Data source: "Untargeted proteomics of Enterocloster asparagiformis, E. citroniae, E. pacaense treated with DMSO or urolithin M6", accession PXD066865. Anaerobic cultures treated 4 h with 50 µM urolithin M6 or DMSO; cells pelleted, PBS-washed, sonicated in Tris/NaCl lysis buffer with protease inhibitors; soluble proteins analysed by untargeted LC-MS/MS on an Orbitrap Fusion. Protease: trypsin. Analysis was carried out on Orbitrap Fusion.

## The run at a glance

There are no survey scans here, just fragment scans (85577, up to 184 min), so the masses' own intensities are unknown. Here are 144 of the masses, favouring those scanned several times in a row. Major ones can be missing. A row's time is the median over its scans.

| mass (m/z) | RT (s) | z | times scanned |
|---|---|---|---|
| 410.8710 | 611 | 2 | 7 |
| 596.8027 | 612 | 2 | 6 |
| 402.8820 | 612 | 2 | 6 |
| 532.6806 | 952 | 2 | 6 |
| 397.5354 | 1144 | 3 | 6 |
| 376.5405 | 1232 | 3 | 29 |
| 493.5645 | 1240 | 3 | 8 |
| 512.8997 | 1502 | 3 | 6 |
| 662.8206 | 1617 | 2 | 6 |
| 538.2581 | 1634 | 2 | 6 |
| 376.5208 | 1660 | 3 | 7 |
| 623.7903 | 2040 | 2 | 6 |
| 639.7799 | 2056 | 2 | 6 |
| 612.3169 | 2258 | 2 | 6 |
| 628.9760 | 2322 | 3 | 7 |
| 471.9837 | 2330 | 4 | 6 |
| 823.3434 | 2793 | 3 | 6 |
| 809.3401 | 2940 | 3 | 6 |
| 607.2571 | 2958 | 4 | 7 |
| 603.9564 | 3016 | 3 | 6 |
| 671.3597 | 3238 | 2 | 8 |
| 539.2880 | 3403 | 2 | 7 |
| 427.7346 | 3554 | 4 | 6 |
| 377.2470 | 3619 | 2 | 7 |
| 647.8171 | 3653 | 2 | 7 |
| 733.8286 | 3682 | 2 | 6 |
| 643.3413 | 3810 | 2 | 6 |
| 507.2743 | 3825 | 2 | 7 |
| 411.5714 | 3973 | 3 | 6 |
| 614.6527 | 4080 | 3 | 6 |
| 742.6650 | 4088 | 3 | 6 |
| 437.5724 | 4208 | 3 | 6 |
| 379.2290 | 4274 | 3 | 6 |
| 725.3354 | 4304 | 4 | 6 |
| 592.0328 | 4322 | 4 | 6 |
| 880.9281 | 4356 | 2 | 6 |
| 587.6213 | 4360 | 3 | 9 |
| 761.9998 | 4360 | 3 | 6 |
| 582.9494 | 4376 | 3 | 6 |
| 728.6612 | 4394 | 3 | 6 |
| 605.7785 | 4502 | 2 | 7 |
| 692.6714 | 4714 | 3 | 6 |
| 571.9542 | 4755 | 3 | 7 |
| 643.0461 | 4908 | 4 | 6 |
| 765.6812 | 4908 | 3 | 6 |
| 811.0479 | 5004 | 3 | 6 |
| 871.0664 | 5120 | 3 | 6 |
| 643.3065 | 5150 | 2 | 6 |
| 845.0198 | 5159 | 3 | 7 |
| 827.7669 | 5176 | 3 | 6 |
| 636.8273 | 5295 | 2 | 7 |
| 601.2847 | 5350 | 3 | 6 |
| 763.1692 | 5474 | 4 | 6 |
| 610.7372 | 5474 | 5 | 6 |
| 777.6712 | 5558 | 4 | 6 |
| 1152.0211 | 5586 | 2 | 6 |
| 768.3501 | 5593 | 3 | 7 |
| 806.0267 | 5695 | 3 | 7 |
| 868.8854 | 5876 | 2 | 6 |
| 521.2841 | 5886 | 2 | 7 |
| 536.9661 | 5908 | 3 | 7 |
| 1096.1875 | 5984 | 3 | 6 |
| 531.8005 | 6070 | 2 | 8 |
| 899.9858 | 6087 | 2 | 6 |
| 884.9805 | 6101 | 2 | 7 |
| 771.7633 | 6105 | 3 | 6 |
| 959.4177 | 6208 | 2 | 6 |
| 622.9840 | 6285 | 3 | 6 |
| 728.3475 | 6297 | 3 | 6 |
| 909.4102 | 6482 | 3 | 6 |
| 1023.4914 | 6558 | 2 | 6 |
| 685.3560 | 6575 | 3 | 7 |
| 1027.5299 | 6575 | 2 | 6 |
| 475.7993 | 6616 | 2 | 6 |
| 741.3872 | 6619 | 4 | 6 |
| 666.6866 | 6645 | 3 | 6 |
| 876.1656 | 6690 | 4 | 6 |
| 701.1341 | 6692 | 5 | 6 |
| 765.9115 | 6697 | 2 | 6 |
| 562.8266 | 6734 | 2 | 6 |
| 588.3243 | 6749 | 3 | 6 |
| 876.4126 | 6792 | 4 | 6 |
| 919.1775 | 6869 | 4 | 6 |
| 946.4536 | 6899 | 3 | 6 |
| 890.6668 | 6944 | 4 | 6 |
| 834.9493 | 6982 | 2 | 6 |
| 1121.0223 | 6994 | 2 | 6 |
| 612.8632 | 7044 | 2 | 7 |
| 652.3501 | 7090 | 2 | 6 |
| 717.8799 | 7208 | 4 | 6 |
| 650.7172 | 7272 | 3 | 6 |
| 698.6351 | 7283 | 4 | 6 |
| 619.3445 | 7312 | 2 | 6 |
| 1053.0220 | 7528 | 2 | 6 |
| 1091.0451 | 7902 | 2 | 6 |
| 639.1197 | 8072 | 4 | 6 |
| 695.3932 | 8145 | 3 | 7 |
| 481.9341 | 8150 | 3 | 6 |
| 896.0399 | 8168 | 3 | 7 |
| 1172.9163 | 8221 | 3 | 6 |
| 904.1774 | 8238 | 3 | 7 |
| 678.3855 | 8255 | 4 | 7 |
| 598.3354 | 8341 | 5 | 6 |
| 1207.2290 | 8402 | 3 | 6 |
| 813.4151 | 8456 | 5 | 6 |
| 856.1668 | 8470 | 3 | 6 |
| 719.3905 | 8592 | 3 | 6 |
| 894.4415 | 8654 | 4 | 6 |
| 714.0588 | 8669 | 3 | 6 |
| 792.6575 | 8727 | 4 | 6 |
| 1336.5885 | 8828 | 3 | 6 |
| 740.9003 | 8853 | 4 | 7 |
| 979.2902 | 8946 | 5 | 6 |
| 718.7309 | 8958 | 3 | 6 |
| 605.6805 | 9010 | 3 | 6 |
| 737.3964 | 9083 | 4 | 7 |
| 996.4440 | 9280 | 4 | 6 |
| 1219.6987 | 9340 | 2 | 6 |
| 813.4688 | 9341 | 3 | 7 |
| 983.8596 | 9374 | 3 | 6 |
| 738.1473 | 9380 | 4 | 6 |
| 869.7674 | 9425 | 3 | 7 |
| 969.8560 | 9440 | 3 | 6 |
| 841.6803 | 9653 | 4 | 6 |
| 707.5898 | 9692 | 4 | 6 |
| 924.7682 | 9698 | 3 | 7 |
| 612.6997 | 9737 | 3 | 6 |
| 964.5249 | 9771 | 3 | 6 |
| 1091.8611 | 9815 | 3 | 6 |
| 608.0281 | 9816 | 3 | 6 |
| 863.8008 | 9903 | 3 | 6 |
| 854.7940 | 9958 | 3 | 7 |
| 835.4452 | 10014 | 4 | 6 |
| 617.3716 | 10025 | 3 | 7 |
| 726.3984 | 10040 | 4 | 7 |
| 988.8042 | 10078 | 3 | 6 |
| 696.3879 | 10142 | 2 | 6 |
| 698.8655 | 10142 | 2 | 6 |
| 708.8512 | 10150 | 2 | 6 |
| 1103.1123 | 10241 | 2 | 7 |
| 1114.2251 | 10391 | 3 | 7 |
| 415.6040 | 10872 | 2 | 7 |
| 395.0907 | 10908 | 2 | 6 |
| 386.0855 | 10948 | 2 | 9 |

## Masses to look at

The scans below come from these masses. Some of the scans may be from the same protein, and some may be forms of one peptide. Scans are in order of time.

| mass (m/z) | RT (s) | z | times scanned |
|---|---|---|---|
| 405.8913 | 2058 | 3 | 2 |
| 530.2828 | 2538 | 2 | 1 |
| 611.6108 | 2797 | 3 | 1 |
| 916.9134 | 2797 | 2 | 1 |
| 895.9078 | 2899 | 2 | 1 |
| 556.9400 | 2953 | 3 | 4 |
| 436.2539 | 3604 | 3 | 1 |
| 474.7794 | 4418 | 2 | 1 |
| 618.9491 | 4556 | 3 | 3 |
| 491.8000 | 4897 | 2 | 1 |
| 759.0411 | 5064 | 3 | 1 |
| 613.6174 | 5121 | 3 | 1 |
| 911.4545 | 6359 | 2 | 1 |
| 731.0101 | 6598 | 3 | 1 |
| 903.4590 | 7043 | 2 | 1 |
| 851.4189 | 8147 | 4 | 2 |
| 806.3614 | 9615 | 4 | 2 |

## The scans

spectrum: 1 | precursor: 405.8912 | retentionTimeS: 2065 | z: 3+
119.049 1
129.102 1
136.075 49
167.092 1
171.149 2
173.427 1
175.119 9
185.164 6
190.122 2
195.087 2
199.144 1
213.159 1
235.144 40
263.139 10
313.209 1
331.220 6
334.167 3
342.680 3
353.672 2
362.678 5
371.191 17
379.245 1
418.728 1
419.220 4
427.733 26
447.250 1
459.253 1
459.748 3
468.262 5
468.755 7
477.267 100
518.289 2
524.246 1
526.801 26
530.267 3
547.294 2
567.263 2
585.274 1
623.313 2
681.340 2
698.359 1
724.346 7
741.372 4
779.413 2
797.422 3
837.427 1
Proposed sequence: YVVIGHSERR
Confidence: almost certain
Lower-ranked matches: none
From: Triosephosphate isomerase (tpiA, C0CYP1, [Clostridium] asparagiforme)
Annotation: 175.119 = y1; 331.220 = y2; 547.294 = y4; 342.680 = y5 2+; 741.372 = y6; 371.191 = y6 2+; 427.733 = y7 2+; 477.267 = y8 2+; 526.801 = y9 2+; 263.139 = b2; 313.209 = y2-H2O; 530.267 = y4-NH3; 334.167 = y5-NH3 2+; 724.346 = y6-NH3; 362.678 = y6-NH3 2+; 837.427 = y7-NH3; 418.728 = y7-H2O 2+; 419.220 = y7-NH3 2+; 468.262 = y8-H2O 2+; 468.755 = y8-NH3 2+; 518.289 = y9-NH3 2+; 235.144 = a2; 167.092 = int GH-CO; 171.149 = int VV-CO; 185.164 = int VI-CO; 195.087 = int GH; 199.144 = int VV; 213.159 = int VI; 136.075 = imm. Y

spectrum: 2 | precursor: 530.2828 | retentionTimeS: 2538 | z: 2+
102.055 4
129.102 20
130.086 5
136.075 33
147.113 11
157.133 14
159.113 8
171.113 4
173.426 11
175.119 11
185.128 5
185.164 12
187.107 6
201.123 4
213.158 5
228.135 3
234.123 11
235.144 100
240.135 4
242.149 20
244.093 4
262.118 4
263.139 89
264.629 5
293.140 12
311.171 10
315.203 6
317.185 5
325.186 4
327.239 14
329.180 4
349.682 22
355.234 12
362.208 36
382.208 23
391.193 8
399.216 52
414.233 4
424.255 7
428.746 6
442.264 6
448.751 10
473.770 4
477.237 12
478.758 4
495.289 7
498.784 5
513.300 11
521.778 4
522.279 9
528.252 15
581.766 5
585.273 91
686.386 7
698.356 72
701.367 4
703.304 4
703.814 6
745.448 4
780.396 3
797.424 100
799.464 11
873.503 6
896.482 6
Against scan 1, this peptide measures about 156.10 Da lighter. Recurring here: that scan's b2 and y1. Shifted by that mass, divided by the ion's charge: that scan's y4 to 391.193 (y3 here), y5 2+ to 264.629 (y4 2+ here), y6 to 585.273 (y5 here), y6 2+ to 293.140 (y5 2+ here), y7 2+ to 349.682 (y6 2+ here).
Proposed sequence: YVVIGHSER
Confidence: almost certain
Lower-ranked matches: none
From: Triosephosphate isomerase (tpiA, C0CYP1, [Clostridium] asparagiforme)
Annotation: 175.119 = y1; 391.193 = y3; 528.252 = y4; 264.629 = y4 2+; 585.273 = y5; 293.140 = y5 2+; 698.356 = y6; 349.682 = y6 2+; 797.424 = y7; 399.216 = y7 2+; 448.751 = y8 2+; 263.139 = b2; 362.208 = b3; 780.396 = y7-NH3; 235.144 = a2; 171.113 = int IG; 185.164 = int VI-CO; 213.158 = int VI; 102.055 = imm. E; 136.075 = imm. Y

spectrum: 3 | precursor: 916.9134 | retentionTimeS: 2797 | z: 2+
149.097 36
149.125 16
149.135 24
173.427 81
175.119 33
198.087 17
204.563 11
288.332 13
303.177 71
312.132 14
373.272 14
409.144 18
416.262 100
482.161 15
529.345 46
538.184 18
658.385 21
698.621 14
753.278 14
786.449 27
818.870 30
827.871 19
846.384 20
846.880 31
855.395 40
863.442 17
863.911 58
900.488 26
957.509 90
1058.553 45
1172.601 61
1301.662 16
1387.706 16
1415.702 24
Proposed sequence: [+42.0106]-M[+15.9949]NNNENTGNQEIIQR
Confidence: almost certain
Lower-ranked matches: none
From: SseB family protein (WMQ36_28690, A0ABV1DF29, Enterocloster hominis)
Annotation: 175.119 = y1; 303.177 = y2; 416.262 = y3; 529.345 = y4; 658.385 = y5; 786.449 = y6; 900.488 = y7; 957.509 = y8; 1058.553 = y9; 1172.601 = y10

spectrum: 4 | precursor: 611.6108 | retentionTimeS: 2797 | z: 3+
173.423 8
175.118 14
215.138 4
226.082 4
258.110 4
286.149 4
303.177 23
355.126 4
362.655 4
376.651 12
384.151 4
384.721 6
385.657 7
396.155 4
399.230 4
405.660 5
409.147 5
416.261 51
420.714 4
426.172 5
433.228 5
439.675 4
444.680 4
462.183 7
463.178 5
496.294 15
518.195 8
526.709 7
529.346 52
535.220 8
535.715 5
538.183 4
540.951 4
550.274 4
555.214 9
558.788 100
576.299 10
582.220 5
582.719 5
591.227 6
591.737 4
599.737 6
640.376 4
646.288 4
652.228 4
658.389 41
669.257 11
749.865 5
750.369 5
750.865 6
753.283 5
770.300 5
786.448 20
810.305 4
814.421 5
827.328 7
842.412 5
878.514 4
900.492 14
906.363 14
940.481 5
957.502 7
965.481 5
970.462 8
Same neutral mass as scan 3, at another charge and at about the same time. Shared peaks include scan 3's y1, y2, y3, y4, y5, y6, y7 and y8.
Proposed sequence: [+42.0106]-M[+15.9949]NNNENTGNQEIIQR
Confidence: almost certain
Lower-ranked matches: none
From: SseB family protein (WMQ36_28690, A0ABV1DF29, Enterocloster hominis)
Annotation: 175.118 = y1; 303.177 = y2; 416.261 = y3; 529.346 = y4; 658.389 = y5; 786.448 = y6; 900.492 = y7; 957.502 = y8; 286.149 = y2-NH3; 399.230 = y3-NH3; 640.376 = y5-H2O; 384.721 = y6-H2O 2+; 940.481 = y8-NH3

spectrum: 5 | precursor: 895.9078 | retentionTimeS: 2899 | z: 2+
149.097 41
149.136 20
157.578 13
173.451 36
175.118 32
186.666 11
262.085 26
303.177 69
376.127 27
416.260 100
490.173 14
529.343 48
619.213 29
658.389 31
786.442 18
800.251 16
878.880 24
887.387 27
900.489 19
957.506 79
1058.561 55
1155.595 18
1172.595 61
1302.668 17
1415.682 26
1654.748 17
Against scan 4, the neutral mass is about 42.01 Da lighter. Recurring here: scan 4's y1, y2, y3, y4, y5, y6, y7 and y8.
Proposed sequence: M[+15.9949]NNNENTGNQEIIQR
Confidence: almost certain
Lower-ranked matches: none
From: SseB family protein (WMQ36_28690, A0ABV1DF29, Enterocloster hominis)
Annotation: 175.118 = y1; 303.177 = y2; 416.260 = y3; 529.343 = y4; 658.389 = y5; 786.442 = y6; 900.489 = y7; 957.506 = y8; 1058.561 = y9; 1172.595 = y10; 1415.682 = y12; 262.085 = b2; 376.127 = b3; 490.173 = b4; 619.213 = b5; 887.387 = precursor-NH3 2+

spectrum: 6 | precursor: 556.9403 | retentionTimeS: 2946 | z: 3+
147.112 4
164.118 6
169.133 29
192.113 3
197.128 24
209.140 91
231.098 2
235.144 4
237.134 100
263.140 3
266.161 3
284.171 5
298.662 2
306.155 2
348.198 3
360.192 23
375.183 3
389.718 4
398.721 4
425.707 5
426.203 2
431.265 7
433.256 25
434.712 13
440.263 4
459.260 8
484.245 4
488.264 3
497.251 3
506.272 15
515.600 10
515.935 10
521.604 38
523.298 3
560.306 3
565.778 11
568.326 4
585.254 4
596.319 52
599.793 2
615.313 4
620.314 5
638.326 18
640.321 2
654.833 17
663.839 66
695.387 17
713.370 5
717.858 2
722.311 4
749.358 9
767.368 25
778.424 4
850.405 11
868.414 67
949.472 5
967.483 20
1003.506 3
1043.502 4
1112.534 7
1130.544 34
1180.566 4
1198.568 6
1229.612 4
Proposed sequence: no peptide assigned

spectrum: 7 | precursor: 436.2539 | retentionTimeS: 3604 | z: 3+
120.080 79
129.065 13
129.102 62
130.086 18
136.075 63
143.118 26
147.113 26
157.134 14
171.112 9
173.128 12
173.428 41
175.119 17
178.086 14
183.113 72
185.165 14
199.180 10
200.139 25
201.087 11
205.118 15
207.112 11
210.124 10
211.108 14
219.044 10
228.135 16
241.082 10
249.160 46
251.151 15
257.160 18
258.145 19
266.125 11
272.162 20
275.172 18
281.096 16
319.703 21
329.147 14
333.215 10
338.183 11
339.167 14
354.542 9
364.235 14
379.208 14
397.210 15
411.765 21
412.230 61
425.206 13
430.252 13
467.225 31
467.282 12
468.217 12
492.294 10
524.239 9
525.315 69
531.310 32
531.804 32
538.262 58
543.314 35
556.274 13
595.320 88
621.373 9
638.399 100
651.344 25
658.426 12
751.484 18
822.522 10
Proposed sequence: QVQEAILLHQK
Confidence: almost certain
Lower-ranked matches: none
From: ATP-binding cassette domain-containing protein (ABID13_003200, A0A3E2VJY6, Enterocloster citroniae)
Annotation: 147.113 = y1; 275.172 = y2; 412.230 = y3; 525.315 = y4; 638.399 = y5; 319.703 = y5 2+; 751.484 = y6; 822.522 = y7; 411.765 = y7 2+; 228.135 = b2; 556.274 = b5; 129.102 = y1-H2O; 130.086 = y1-NH3; 257.160 = y2-H2O; 258.145 = y2-NH3; 621.373 = y5-NH3; 467.282 = y8-H2O 2+; 531.310 = y9-H2O 2+; 531.804 = y9-NH3 2+; 210.124 = b2-H2O; 211.108 = b2-NH3; 338.183 = b3-H2O; 339.167 = b3-NH3; 467.225 = b4-H2O; 538.262 = b5-H2O; 651.344 = b6-H2O; 200.139 = a2; 430.252 = precursor-H2O 3+; 201.087 = int EA; 251.151 = int LH; 266.125 = int HQ; 329.147 = int QEA; 364.235 = int LLH; 379.208 = int LHQ; 492.294 = int LLHQ

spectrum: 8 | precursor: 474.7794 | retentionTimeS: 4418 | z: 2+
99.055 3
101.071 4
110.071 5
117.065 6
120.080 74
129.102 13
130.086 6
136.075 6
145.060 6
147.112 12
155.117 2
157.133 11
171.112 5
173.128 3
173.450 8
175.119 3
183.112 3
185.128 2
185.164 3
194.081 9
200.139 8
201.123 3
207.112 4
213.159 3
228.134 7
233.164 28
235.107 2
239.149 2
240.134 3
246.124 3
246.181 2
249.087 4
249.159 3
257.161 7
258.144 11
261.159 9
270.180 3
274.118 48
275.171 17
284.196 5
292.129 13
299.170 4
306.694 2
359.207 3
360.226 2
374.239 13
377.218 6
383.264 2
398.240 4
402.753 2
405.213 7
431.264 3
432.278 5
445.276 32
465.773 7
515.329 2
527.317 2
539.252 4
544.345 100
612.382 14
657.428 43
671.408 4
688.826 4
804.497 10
Proposed sequence: GSFIVAVQK
Confidence: almost certain
Lower-ranked matches: none
From: SseB family protein (WMQ36_28690, A0ABV1DF29, Enterocloster hominis)
Annotation: 147.112 = y1; 275.171 = y2; 374.239 = y3; 445.276 = y4; 544.345 = y5; 657.428 = y6; 804.497 = y7; 402.753 = y7 2+; 145.060 = b2; 292.129 = b3; 405.213 = b4; 129.102 = y1-H2O; 130.086 = y1-NH3; 257.161 = y2-H2O; 258.144 = y2-NH3; 527.317 = y5-NH3; 274.118 = b3-H2O; 117.065 = a2; 377.218 = a4; 465.773 = precursor-H2O 2+; 171.112 = int VA; 185.164 = int IV-CO; 200.139 = int VQ-CO; 207.112 = int SF-CO; 213.159 = int IV; 228.134 = int VQ; 233.164 = int FI-CO; 235.107 = int SF; 261.159 = int FI; 270.180 = int VAV; 284.196 = int IVA; 299.170 = int AVQ; 360.226 = int FIV; 383.264 = int IVAV; 398.240 = int VAVQ; 431.264 = int FIVA; 101.071 = imm. Q; 120.080 = imm. F

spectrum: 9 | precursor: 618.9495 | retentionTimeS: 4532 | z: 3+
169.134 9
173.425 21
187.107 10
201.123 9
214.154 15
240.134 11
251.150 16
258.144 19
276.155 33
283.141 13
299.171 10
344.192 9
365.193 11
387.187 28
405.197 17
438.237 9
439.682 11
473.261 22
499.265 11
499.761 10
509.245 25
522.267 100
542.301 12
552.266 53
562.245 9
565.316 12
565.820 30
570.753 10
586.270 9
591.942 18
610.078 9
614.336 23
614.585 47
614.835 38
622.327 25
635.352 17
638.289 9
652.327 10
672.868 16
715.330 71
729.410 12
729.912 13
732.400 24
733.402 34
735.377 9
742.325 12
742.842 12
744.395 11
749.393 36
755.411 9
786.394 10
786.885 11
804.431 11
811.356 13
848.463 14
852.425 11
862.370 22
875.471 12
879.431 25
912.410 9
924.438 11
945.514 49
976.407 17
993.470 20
Proposed sequence: GSNIHIGAENM[+15.9949]YFEEK
Confidence: almost certain
Lower-ranked matches: none
From: Triosephosphate isomerase (tpiA, C0CYP1, [Clostridium] asparagiforme)
Annotation: 276.155 = y2; 405.197 = y3; 552.266 = y4; 715.330 = y5; 862.370 = y6; 976.407 = y7; 742.325 = y12 2+; 509.245 = b5; 622.327 = b6; 879.431 = b9; 993.470 = b10; 570.753 = b11 2+; 258.144 = y2-H2O; 387.187 = y3-H2O; 912.410 = y7-CH4SO; 562.245 = b11-NH3 2+; 365.193 = int NIH

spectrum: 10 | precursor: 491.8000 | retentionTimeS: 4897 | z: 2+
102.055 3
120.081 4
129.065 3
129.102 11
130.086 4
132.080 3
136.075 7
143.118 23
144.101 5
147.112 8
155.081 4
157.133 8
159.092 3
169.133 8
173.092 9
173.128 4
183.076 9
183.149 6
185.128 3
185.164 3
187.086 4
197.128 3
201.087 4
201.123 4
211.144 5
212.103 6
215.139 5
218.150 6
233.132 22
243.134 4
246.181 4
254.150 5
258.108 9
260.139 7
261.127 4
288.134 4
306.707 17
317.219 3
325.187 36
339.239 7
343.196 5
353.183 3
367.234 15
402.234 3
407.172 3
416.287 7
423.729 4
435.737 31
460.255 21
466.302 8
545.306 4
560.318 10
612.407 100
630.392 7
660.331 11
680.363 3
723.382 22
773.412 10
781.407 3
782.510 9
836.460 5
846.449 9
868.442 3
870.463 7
Proposed sequence: EAGIPVGIVK
Confidence: almost certain
Lower-ranked matches: none
From: SseB family protein (WMQ36_28690, A0ABV1DF29, Enterocloster hominis)
Annotation: 147.112 = y1; 246.181 = y2; 416.287 = y4; 612.407 = y6; 306.707 = y6 2+; 782.510 = y8; 201.087 = b2; 258.108 = b3; 129.102 = y1-H2O; 130.086 = y1-NH3; 183.076 = b2-H2O; 353.183 = b4-H2O; 102.055 = a1; 173.092 = a2; 254.150 = int PVG; 367.234 = int GIPV; 466.302 = int PVGIV
Probable co-eluting peptide: M[+15.9949]LYGWVAK/2 at m/z 492.25, with 218.150 = y2; 261.127 = b2; 317.219 = y3; 560.318 = y5; 723.382 = y6; 836.460 = y7

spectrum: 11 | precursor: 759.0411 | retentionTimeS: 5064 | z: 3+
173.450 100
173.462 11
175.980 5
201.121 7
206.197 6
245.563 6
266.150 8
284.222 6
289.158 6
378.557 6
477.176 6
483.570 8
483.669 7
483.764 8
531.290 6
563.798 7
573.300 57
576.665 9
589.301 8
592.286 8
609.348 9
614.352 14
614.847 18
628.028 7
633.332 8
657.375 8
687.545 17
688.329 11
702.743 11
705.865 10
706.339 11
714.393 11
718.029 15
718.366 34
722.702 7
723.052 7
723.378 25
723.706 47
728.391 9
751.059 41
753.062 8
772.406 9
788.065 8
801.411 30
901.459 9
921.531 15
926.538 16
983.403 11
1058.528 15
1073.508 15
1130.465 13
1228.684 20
Proposed sequence: no confident match

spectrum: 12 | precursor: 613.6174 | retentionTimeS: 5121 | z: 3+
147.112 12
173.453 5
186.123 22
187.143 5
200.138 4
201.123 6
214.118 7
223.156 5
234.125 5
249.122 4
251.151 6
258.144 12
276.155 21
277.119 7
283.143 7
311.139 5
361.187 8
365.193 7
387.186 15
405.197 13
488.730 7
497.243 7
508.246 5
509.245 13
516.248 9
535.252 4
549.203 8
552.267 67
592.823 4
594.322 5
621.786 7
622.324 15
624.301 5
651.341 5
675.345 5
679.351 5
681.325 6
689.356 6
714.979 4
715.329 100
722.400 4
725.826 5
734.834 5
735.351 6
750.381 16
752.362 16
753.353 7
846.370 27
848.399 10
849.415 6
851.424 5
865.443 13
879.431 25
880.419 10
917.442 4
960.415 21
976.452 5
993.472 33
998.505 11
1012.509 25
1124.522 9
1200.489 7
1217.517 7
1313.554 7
Relative to scan 9, this peptide measures about 16.00 Da lighter. The peaks in common include that scan's b5, b6, b9, b10, y2, y3, y4 and y5. Moved by the same mass: that scan's y6 to 846.370, y7 to 960.415.
Proposed sequence: GSNIHIGAENMYFEEK
Confidence: almost certain
Lower-ranked matches: none
From: Triosephosphate isomerase (tpiA, C0CYP1, [Clostridium] asparagiforme)
Annotation: 147.112 = y1; 276.155 = y2; 405.197 = y3; 552.267 = y4; 715.329 = y5; 846.370 = y6; 960.415 = y7; 1217.517 = y10; 509.245 = b5; 622.324 = b6; 679.351 = b7; 750.381 = b8; 879.431 = b9; 993.472 = b10; 497.243 = b10 2+; 1124.522 = b11; 258.144 = y2-H2O; 387.186 = y3-H2O; 1200.489 = y10-NH3; 1313.554 = y11-NH3; 725.826 = y12-NH3 2+; 976.452 = b10-NH3; 488.730 = b10-NH3 2+; 223.156 = int IH-CO; 249.122 = int FE-CO; 251.151 = int IH; 277.119 = int FE; 283.143 = int YF-CO; 311.139 = int YF; 365.193 = int NIH

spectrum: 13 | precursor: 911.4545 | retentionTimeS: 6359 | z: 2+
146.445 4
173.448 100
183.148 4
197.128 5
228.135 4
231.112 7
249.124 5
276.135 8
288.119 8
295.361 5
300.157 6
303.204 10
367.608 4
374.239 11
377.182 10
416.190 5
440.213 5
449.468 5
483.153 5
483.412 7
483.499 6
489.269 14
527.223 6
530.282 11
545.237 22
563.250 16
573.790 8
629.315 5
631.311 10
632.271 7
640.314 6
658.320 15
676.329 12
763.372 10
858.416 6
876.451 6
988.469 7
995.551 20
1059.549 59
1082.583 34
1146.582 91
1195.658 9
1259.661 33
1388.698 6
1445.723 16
Proposed sequence: GAFTGEISPNM[+15.9949]LVDAGVK
Confidence: almost certain
Lower-ranked matches: none
From: Triosephosphate isomerase (tpiA, C0CYP1, [Clostridium] asparagiforme)
Annotation: 303.204 = y3; 374.239 = y4; 489.269 = y5; 1059.549 = y10; 530.282 = y10 2+; 1146.582 = y11; 573.790 = y11 2+; 1259.661 = y12; 1388.698 = y13; 1445.723 = y14; 276.135 = b3; 377.182 = b4; 563.250 = b6; 676.329 = b7; 763.372 = b8; 995.551 = y10-CH4SO; 1082.583 = y11-CH4SO; 416.190 = b5-H2O; 545.237 = b6-H2O; 658.320 = b7-H2O; 228.135 = int AGV; 231.112 = int FT-H2O; 249.124 = int FT; 288.119 = int TGE; 300.157 = int GEI

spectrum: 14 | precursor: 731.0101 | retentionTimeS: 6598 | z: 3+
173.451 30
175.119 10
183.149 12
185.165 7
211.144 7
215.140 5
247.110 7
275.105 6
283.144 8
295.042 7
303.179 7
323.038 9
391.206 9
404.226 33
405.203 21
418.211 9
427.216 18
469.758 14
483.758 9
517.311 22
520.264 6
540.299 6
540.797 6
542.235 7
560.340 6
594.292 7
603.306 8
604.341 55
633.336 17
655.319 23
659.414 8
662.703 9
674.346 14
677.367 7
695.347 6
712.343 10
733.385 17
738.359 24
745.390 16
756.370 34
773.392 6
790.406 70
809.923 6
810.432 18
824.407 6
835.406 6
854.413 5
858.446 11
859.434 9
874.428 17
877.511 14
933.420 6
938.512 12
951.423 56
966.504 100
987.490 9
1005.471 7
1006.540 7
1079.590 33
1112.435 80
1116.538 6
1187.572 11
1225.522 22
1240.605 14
Proposed sequence: AFEHGITPIIC[+58.0055]C[+58.0055]GESLTQR
Confidence: highly likely
Lower-ranked matches: none
From: Triosephosphate isomerase (tpiA, C0CYP1, [Clostridium] asparagiforme)
Annotation: 175.119 = y1; 303.179 = y2; 404.226 = y3; 517.311 = y4; 604.341 = y5; 733.385 = y6; 790.406 = y7; 951.423 = y8; 1112.435 = y9; 1225.522 = y10; 542.235 = b5; 655.319 = b6; 756.370 = b7; 427.216 = b8 2+; 966.504 = b9; 483.758 = b9 2+; 1079.590 = b10; 540.299 = b10 2+; 1240.605 = b11; 933.420 = y8-H2O; 738.359 = b7-H2O; 835.406 = b8-H2O; 418.211 = b8-H2O 2+; 938.512 = a9; 183.149 = int PI-CO; 211.144 = int PI; 215.140 = int IT; 247.110 = int IC[+58.0055]-CO; 275.105 = int IC[+58.0055]; 295.042 = int C[+58.0055]C[+58.0055]-CO; 323.038 = int C[+58.0055]C[+58.0055]; 540.797 = b10 2+ M+1

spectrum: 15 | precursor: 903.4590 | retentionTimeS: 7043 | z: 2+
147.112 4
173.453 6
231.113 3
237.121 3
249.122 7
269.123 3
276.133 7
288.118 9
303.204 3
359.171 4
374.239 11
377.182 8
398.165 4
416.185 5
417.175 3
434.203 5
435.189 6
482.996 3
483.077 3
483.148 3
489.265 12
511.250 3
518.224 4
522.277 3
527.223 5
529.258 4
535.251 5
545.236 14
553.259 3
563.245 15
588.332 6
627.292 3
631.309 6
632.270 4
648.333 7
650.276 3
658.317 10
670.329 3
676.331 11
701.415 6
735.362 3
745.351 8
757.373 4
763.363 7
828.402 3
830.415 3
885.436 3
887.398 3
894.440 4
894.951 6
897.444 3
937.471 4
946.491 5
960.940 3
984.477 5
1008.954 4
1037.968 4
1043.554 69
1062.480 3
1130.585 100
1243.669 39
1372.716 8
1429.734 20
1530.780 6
Compared with scan 13, this peptide measures about 15.99 Da lighter. The peaks in common include scan 13's b3, b4, b6, b7, b8, y3, y4 and y5. Moved by the same mass, divided by the ion's charge: scan 13's y10 to 1043.554, y10 2+ to 522.277, y11 to 1130.585, y12 to 1243.669, y13 to 1372.716.
Proposed sequence: GAFTGEISPNMLVDAGVK
Confidence: almost certain
Lower-ranked matches: none
From: Triosephosphate isomerase (tpiA, C0CYP1, [Clostridium] asparagiforme)
Annotation: 147.112 = y1; 303.204 = y3; 374.239 = y4; 489.265 = y5; 588.332 = y6; 701.415 = y7; 946.491 = y9; 1043.554 = y10; 522.277 = y10 2+; 1130.585 = y11; 1243.669 = y12; 1372.716 = y13; 1429.734 = y14; 1530.780 = y15; 276.133 = b3; 377.182 = b4; 434.203 = b5; 563.245 = b6; 676.331 = b7; 763.363 = b8; 757.373 = y15-NH3 2+; 830.415 = y16-H2O 2+; 359.171 = b4-H2O; 545.236 = b6-H2O; 658.317 = b7-H2O; 745.351 = b8-H2O; 535.251 = a6; 648.333 = a7; 735.362 = a8; 894.440 = precursor-H2O 2+; 894.951 = precursor-NH3 2+; 231.113 = int FT-H2O; 249.122 = int FT; 288.118 = int TGE; 435.189 = int FTGE

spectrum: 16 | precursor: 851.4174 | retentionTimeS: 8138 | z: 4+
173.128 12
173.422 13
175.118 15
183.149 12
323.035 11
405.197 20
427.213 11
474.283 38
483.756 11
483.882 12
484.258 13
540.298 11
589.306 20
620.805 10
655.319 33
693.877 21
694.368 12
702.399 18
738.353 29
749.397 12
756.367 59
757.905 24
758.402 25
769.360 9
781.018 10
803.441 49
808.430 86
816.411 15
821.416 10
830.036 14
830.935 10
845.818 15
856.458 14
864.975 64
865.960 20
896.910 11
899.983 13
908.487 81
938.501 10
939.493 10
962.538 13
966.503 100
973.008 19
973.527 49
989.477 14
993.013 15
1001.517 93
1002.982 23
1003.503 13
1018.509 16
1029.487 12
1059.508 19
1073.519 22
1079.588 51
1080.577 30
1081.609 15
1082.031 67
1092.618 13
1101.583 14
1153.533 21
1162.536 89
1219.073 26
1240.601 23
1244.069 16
Against scan 14, this peptide measures about 1211.63 Da heavier. Recurring here: scan 14's b7, b8 2+, b9, b9 2+, b10, b10 2+, b11 and y1.
Proposed sequence: AFEHGITPIIC[+58.0055]C[+58.0055]GESLTQREQGITIDWIR
Confidence: highly likely
Lower-ranked matches: none
From: Triosephosphate isomerase (tpiA, C0CYP1, [Clostridium] asparagiforme)
Annotation: 175.118 = y1; 474.283 = y3; 589.306 = y4; 702.399 = y5; 803.441 = y6; 693.877 = y11 2+; 757.905 = y12 2+; 808.430 = y13 2+; 864.975 = y14 2+; 908.487 = y15 2+; 973.008 = y16 2+; 1001.517 = y17 2+; 1082.031 = y18 2+; 1162.536 = y19 2+; 1219.073 = y20 2+; 655.319 = b6; 756.367 = b7; 427.213 = b8 2+; 966.503 = b9; 483.756 = b9 2+; 1079.588 = b10; 540.298 = b10 2+; 1240.601 = b11; 620.805 = b11 2+; 1244.069 = b22 2+; 749.397 = y12-NH3 2+; 856.458 = y14-NH3 2+; 899.983 = y15-NH3 2+; 993.013 = y17-NH3 2+; 1073.519 = y18-NH3 2+; 1153.533 = y19-H2O 2+; 738.353 = b7-H2O; 323.035 = int C[+58.0055]C[+58.0055]; 484.258 = b9 2+ M+1; 758.402 = y12 2+ M+1

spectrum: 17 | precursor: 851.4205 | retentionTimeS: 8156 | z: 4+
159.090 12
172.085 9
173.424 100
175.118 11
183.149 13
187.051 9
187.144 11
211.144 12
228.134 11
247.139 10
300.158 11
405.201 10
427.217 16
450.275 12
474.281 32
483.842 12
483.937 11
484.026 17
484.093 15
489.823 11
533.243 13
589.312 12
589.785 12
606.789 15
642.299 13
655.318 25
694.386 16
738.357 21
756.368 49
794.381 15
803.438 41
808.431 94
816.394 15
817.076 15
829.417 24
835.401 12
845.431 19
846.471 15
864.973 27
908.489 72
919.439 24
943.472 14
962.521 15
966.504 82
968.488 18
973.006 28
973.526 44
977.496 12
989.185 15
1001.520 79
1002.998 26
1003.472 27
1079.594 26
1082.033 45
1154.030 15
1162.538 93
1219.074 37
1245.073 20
The same precursor as scan 16 and at about the same time. The peaks in common include that scan's y13 2+, y14 2+, y15 2+, y16 2+, y17 2+, y18 2+, y19 2+ and y20 2+.
Proposed sequence: AFEHGITPIIC[+58.0055]C[+58.0055]GESLTQREQGITIDWIR
Confidence: highly likely
Lower-ranked matches: none
From: Triosephosphate isomerase (tpiA, C0CYP1, [Clostridium] asparagiforme)
Annotation: 175.118 = y1; 474.281 = y3; 589.312 = y4; 803.438 = y6; 808.431 = y13 2+; 864.973 = y14 2+; 908.489 = y15 2+; 973.006 = y16 2+; 1001.520 = y17 2+; 1082.033 = y18 2+; 1162.538 = y19 2+; 1219.074 = y20 2+; 655.318 = b6; 756.368 = b7; 427.217 = b8 2+; 966.504 = b9; 1079.594 = b10; 1154.030 = y19-NH3 2+; 738.357 = b7-H2O; 835.401 = b8-H2O; 183.149 = int PI-CO; 211.144 = int PI; 159.090 = imm. W

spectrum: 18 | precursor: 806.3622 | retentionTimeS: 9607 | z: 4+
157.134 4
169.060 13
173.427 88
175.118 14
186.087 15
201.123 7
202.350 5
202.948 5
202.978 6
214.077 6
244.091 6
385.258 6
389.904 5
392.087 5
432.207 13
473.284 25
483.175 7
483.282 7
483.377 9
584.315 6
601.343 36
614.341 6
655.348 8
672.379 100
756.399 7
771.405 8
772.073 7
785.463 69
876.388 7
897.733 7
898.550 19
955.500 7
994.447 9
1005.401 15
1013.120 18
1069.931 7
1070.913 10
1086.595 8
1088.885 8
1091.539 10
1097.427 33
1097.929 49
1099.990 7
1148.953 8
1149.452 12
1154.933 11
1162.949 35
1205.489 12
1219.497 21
Proposed sequence: none found

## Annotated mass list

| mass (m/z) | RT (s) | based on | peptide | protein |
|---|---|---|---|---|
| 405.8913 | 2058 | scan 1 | YVVIGHSERR | tpiA |
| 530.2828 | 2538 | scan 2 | YVVIGHSER | tpiA |
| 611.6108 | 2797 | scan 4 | [+42.0106]-M[+15.9949]NNNENTGNQEIIQR | SseB family protein (A0ABV1DF29) |
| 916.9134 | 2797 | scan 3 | [+42.0106]-M[+15.9949]NNNENTGNQEIIQR | SseB family protein (A0ABV1DF29) |
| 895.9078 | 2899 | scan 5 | M[+15.9949]NNNENTGNQEIIQR | SseB family protein (A0ABV1DF29) |
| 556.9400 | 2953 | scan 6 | no label | - |
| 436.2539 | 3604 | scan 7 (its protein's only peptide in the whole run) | QVQEAILLHQK | ATP-binding cassette domain-containing protein (A0A3E2VJY6) (rests on one peptide) |
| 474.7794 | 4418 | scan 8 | GSFIVAVQK | SseB family protein (A0ABV1DF29) |
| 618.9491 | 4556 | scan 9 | GSNIHIGAENM[+15.9949]YFEEK | tpiA |
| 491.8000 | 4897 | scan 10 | EAGIPVGIVK | SseB family protein (A0ABV1DF29) |
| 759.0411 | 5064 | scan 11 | no label | - |
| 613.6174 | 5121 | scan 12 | GSNIHIGAENMYFEEK | tpiA |
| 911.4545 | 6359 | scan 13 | GAFTGEISPNM[+15.9949]LVDAGVK | tpiA |
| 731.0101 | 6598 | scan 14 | AFEHGITPIIC[+58.0055]C[+58.0055]GESLTQR | tpiA |
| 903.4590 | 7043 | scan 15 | GAFTGEISPNMLVDAGVK | tpiA |
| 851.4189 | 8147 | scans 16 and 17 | AFEHGITPIIC[+58.0055]C[+58.0055]GESLTQREQGITIDWIR | tpiA |
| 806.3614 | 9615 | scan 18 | no label | - |

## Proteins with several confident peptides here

- Scans 1, 2, 9, 12, 13, 14, 15, 16 and 17: 6 peptides of Triosephosphate isomerase (tpiA, C0CYP1, [Clostridium] asparagiforme). These scans cover residues 56-99 and 116-144 of its 250 residues.
- Scans 3, 4, 5, 8 and 10: 3 peptides of SseB family protein (WMQ36_28690, A0ABV1DF29, Enterocloster hominis). These scans cover residues 1-15, 64-73 and 168-176 of its 250 residues.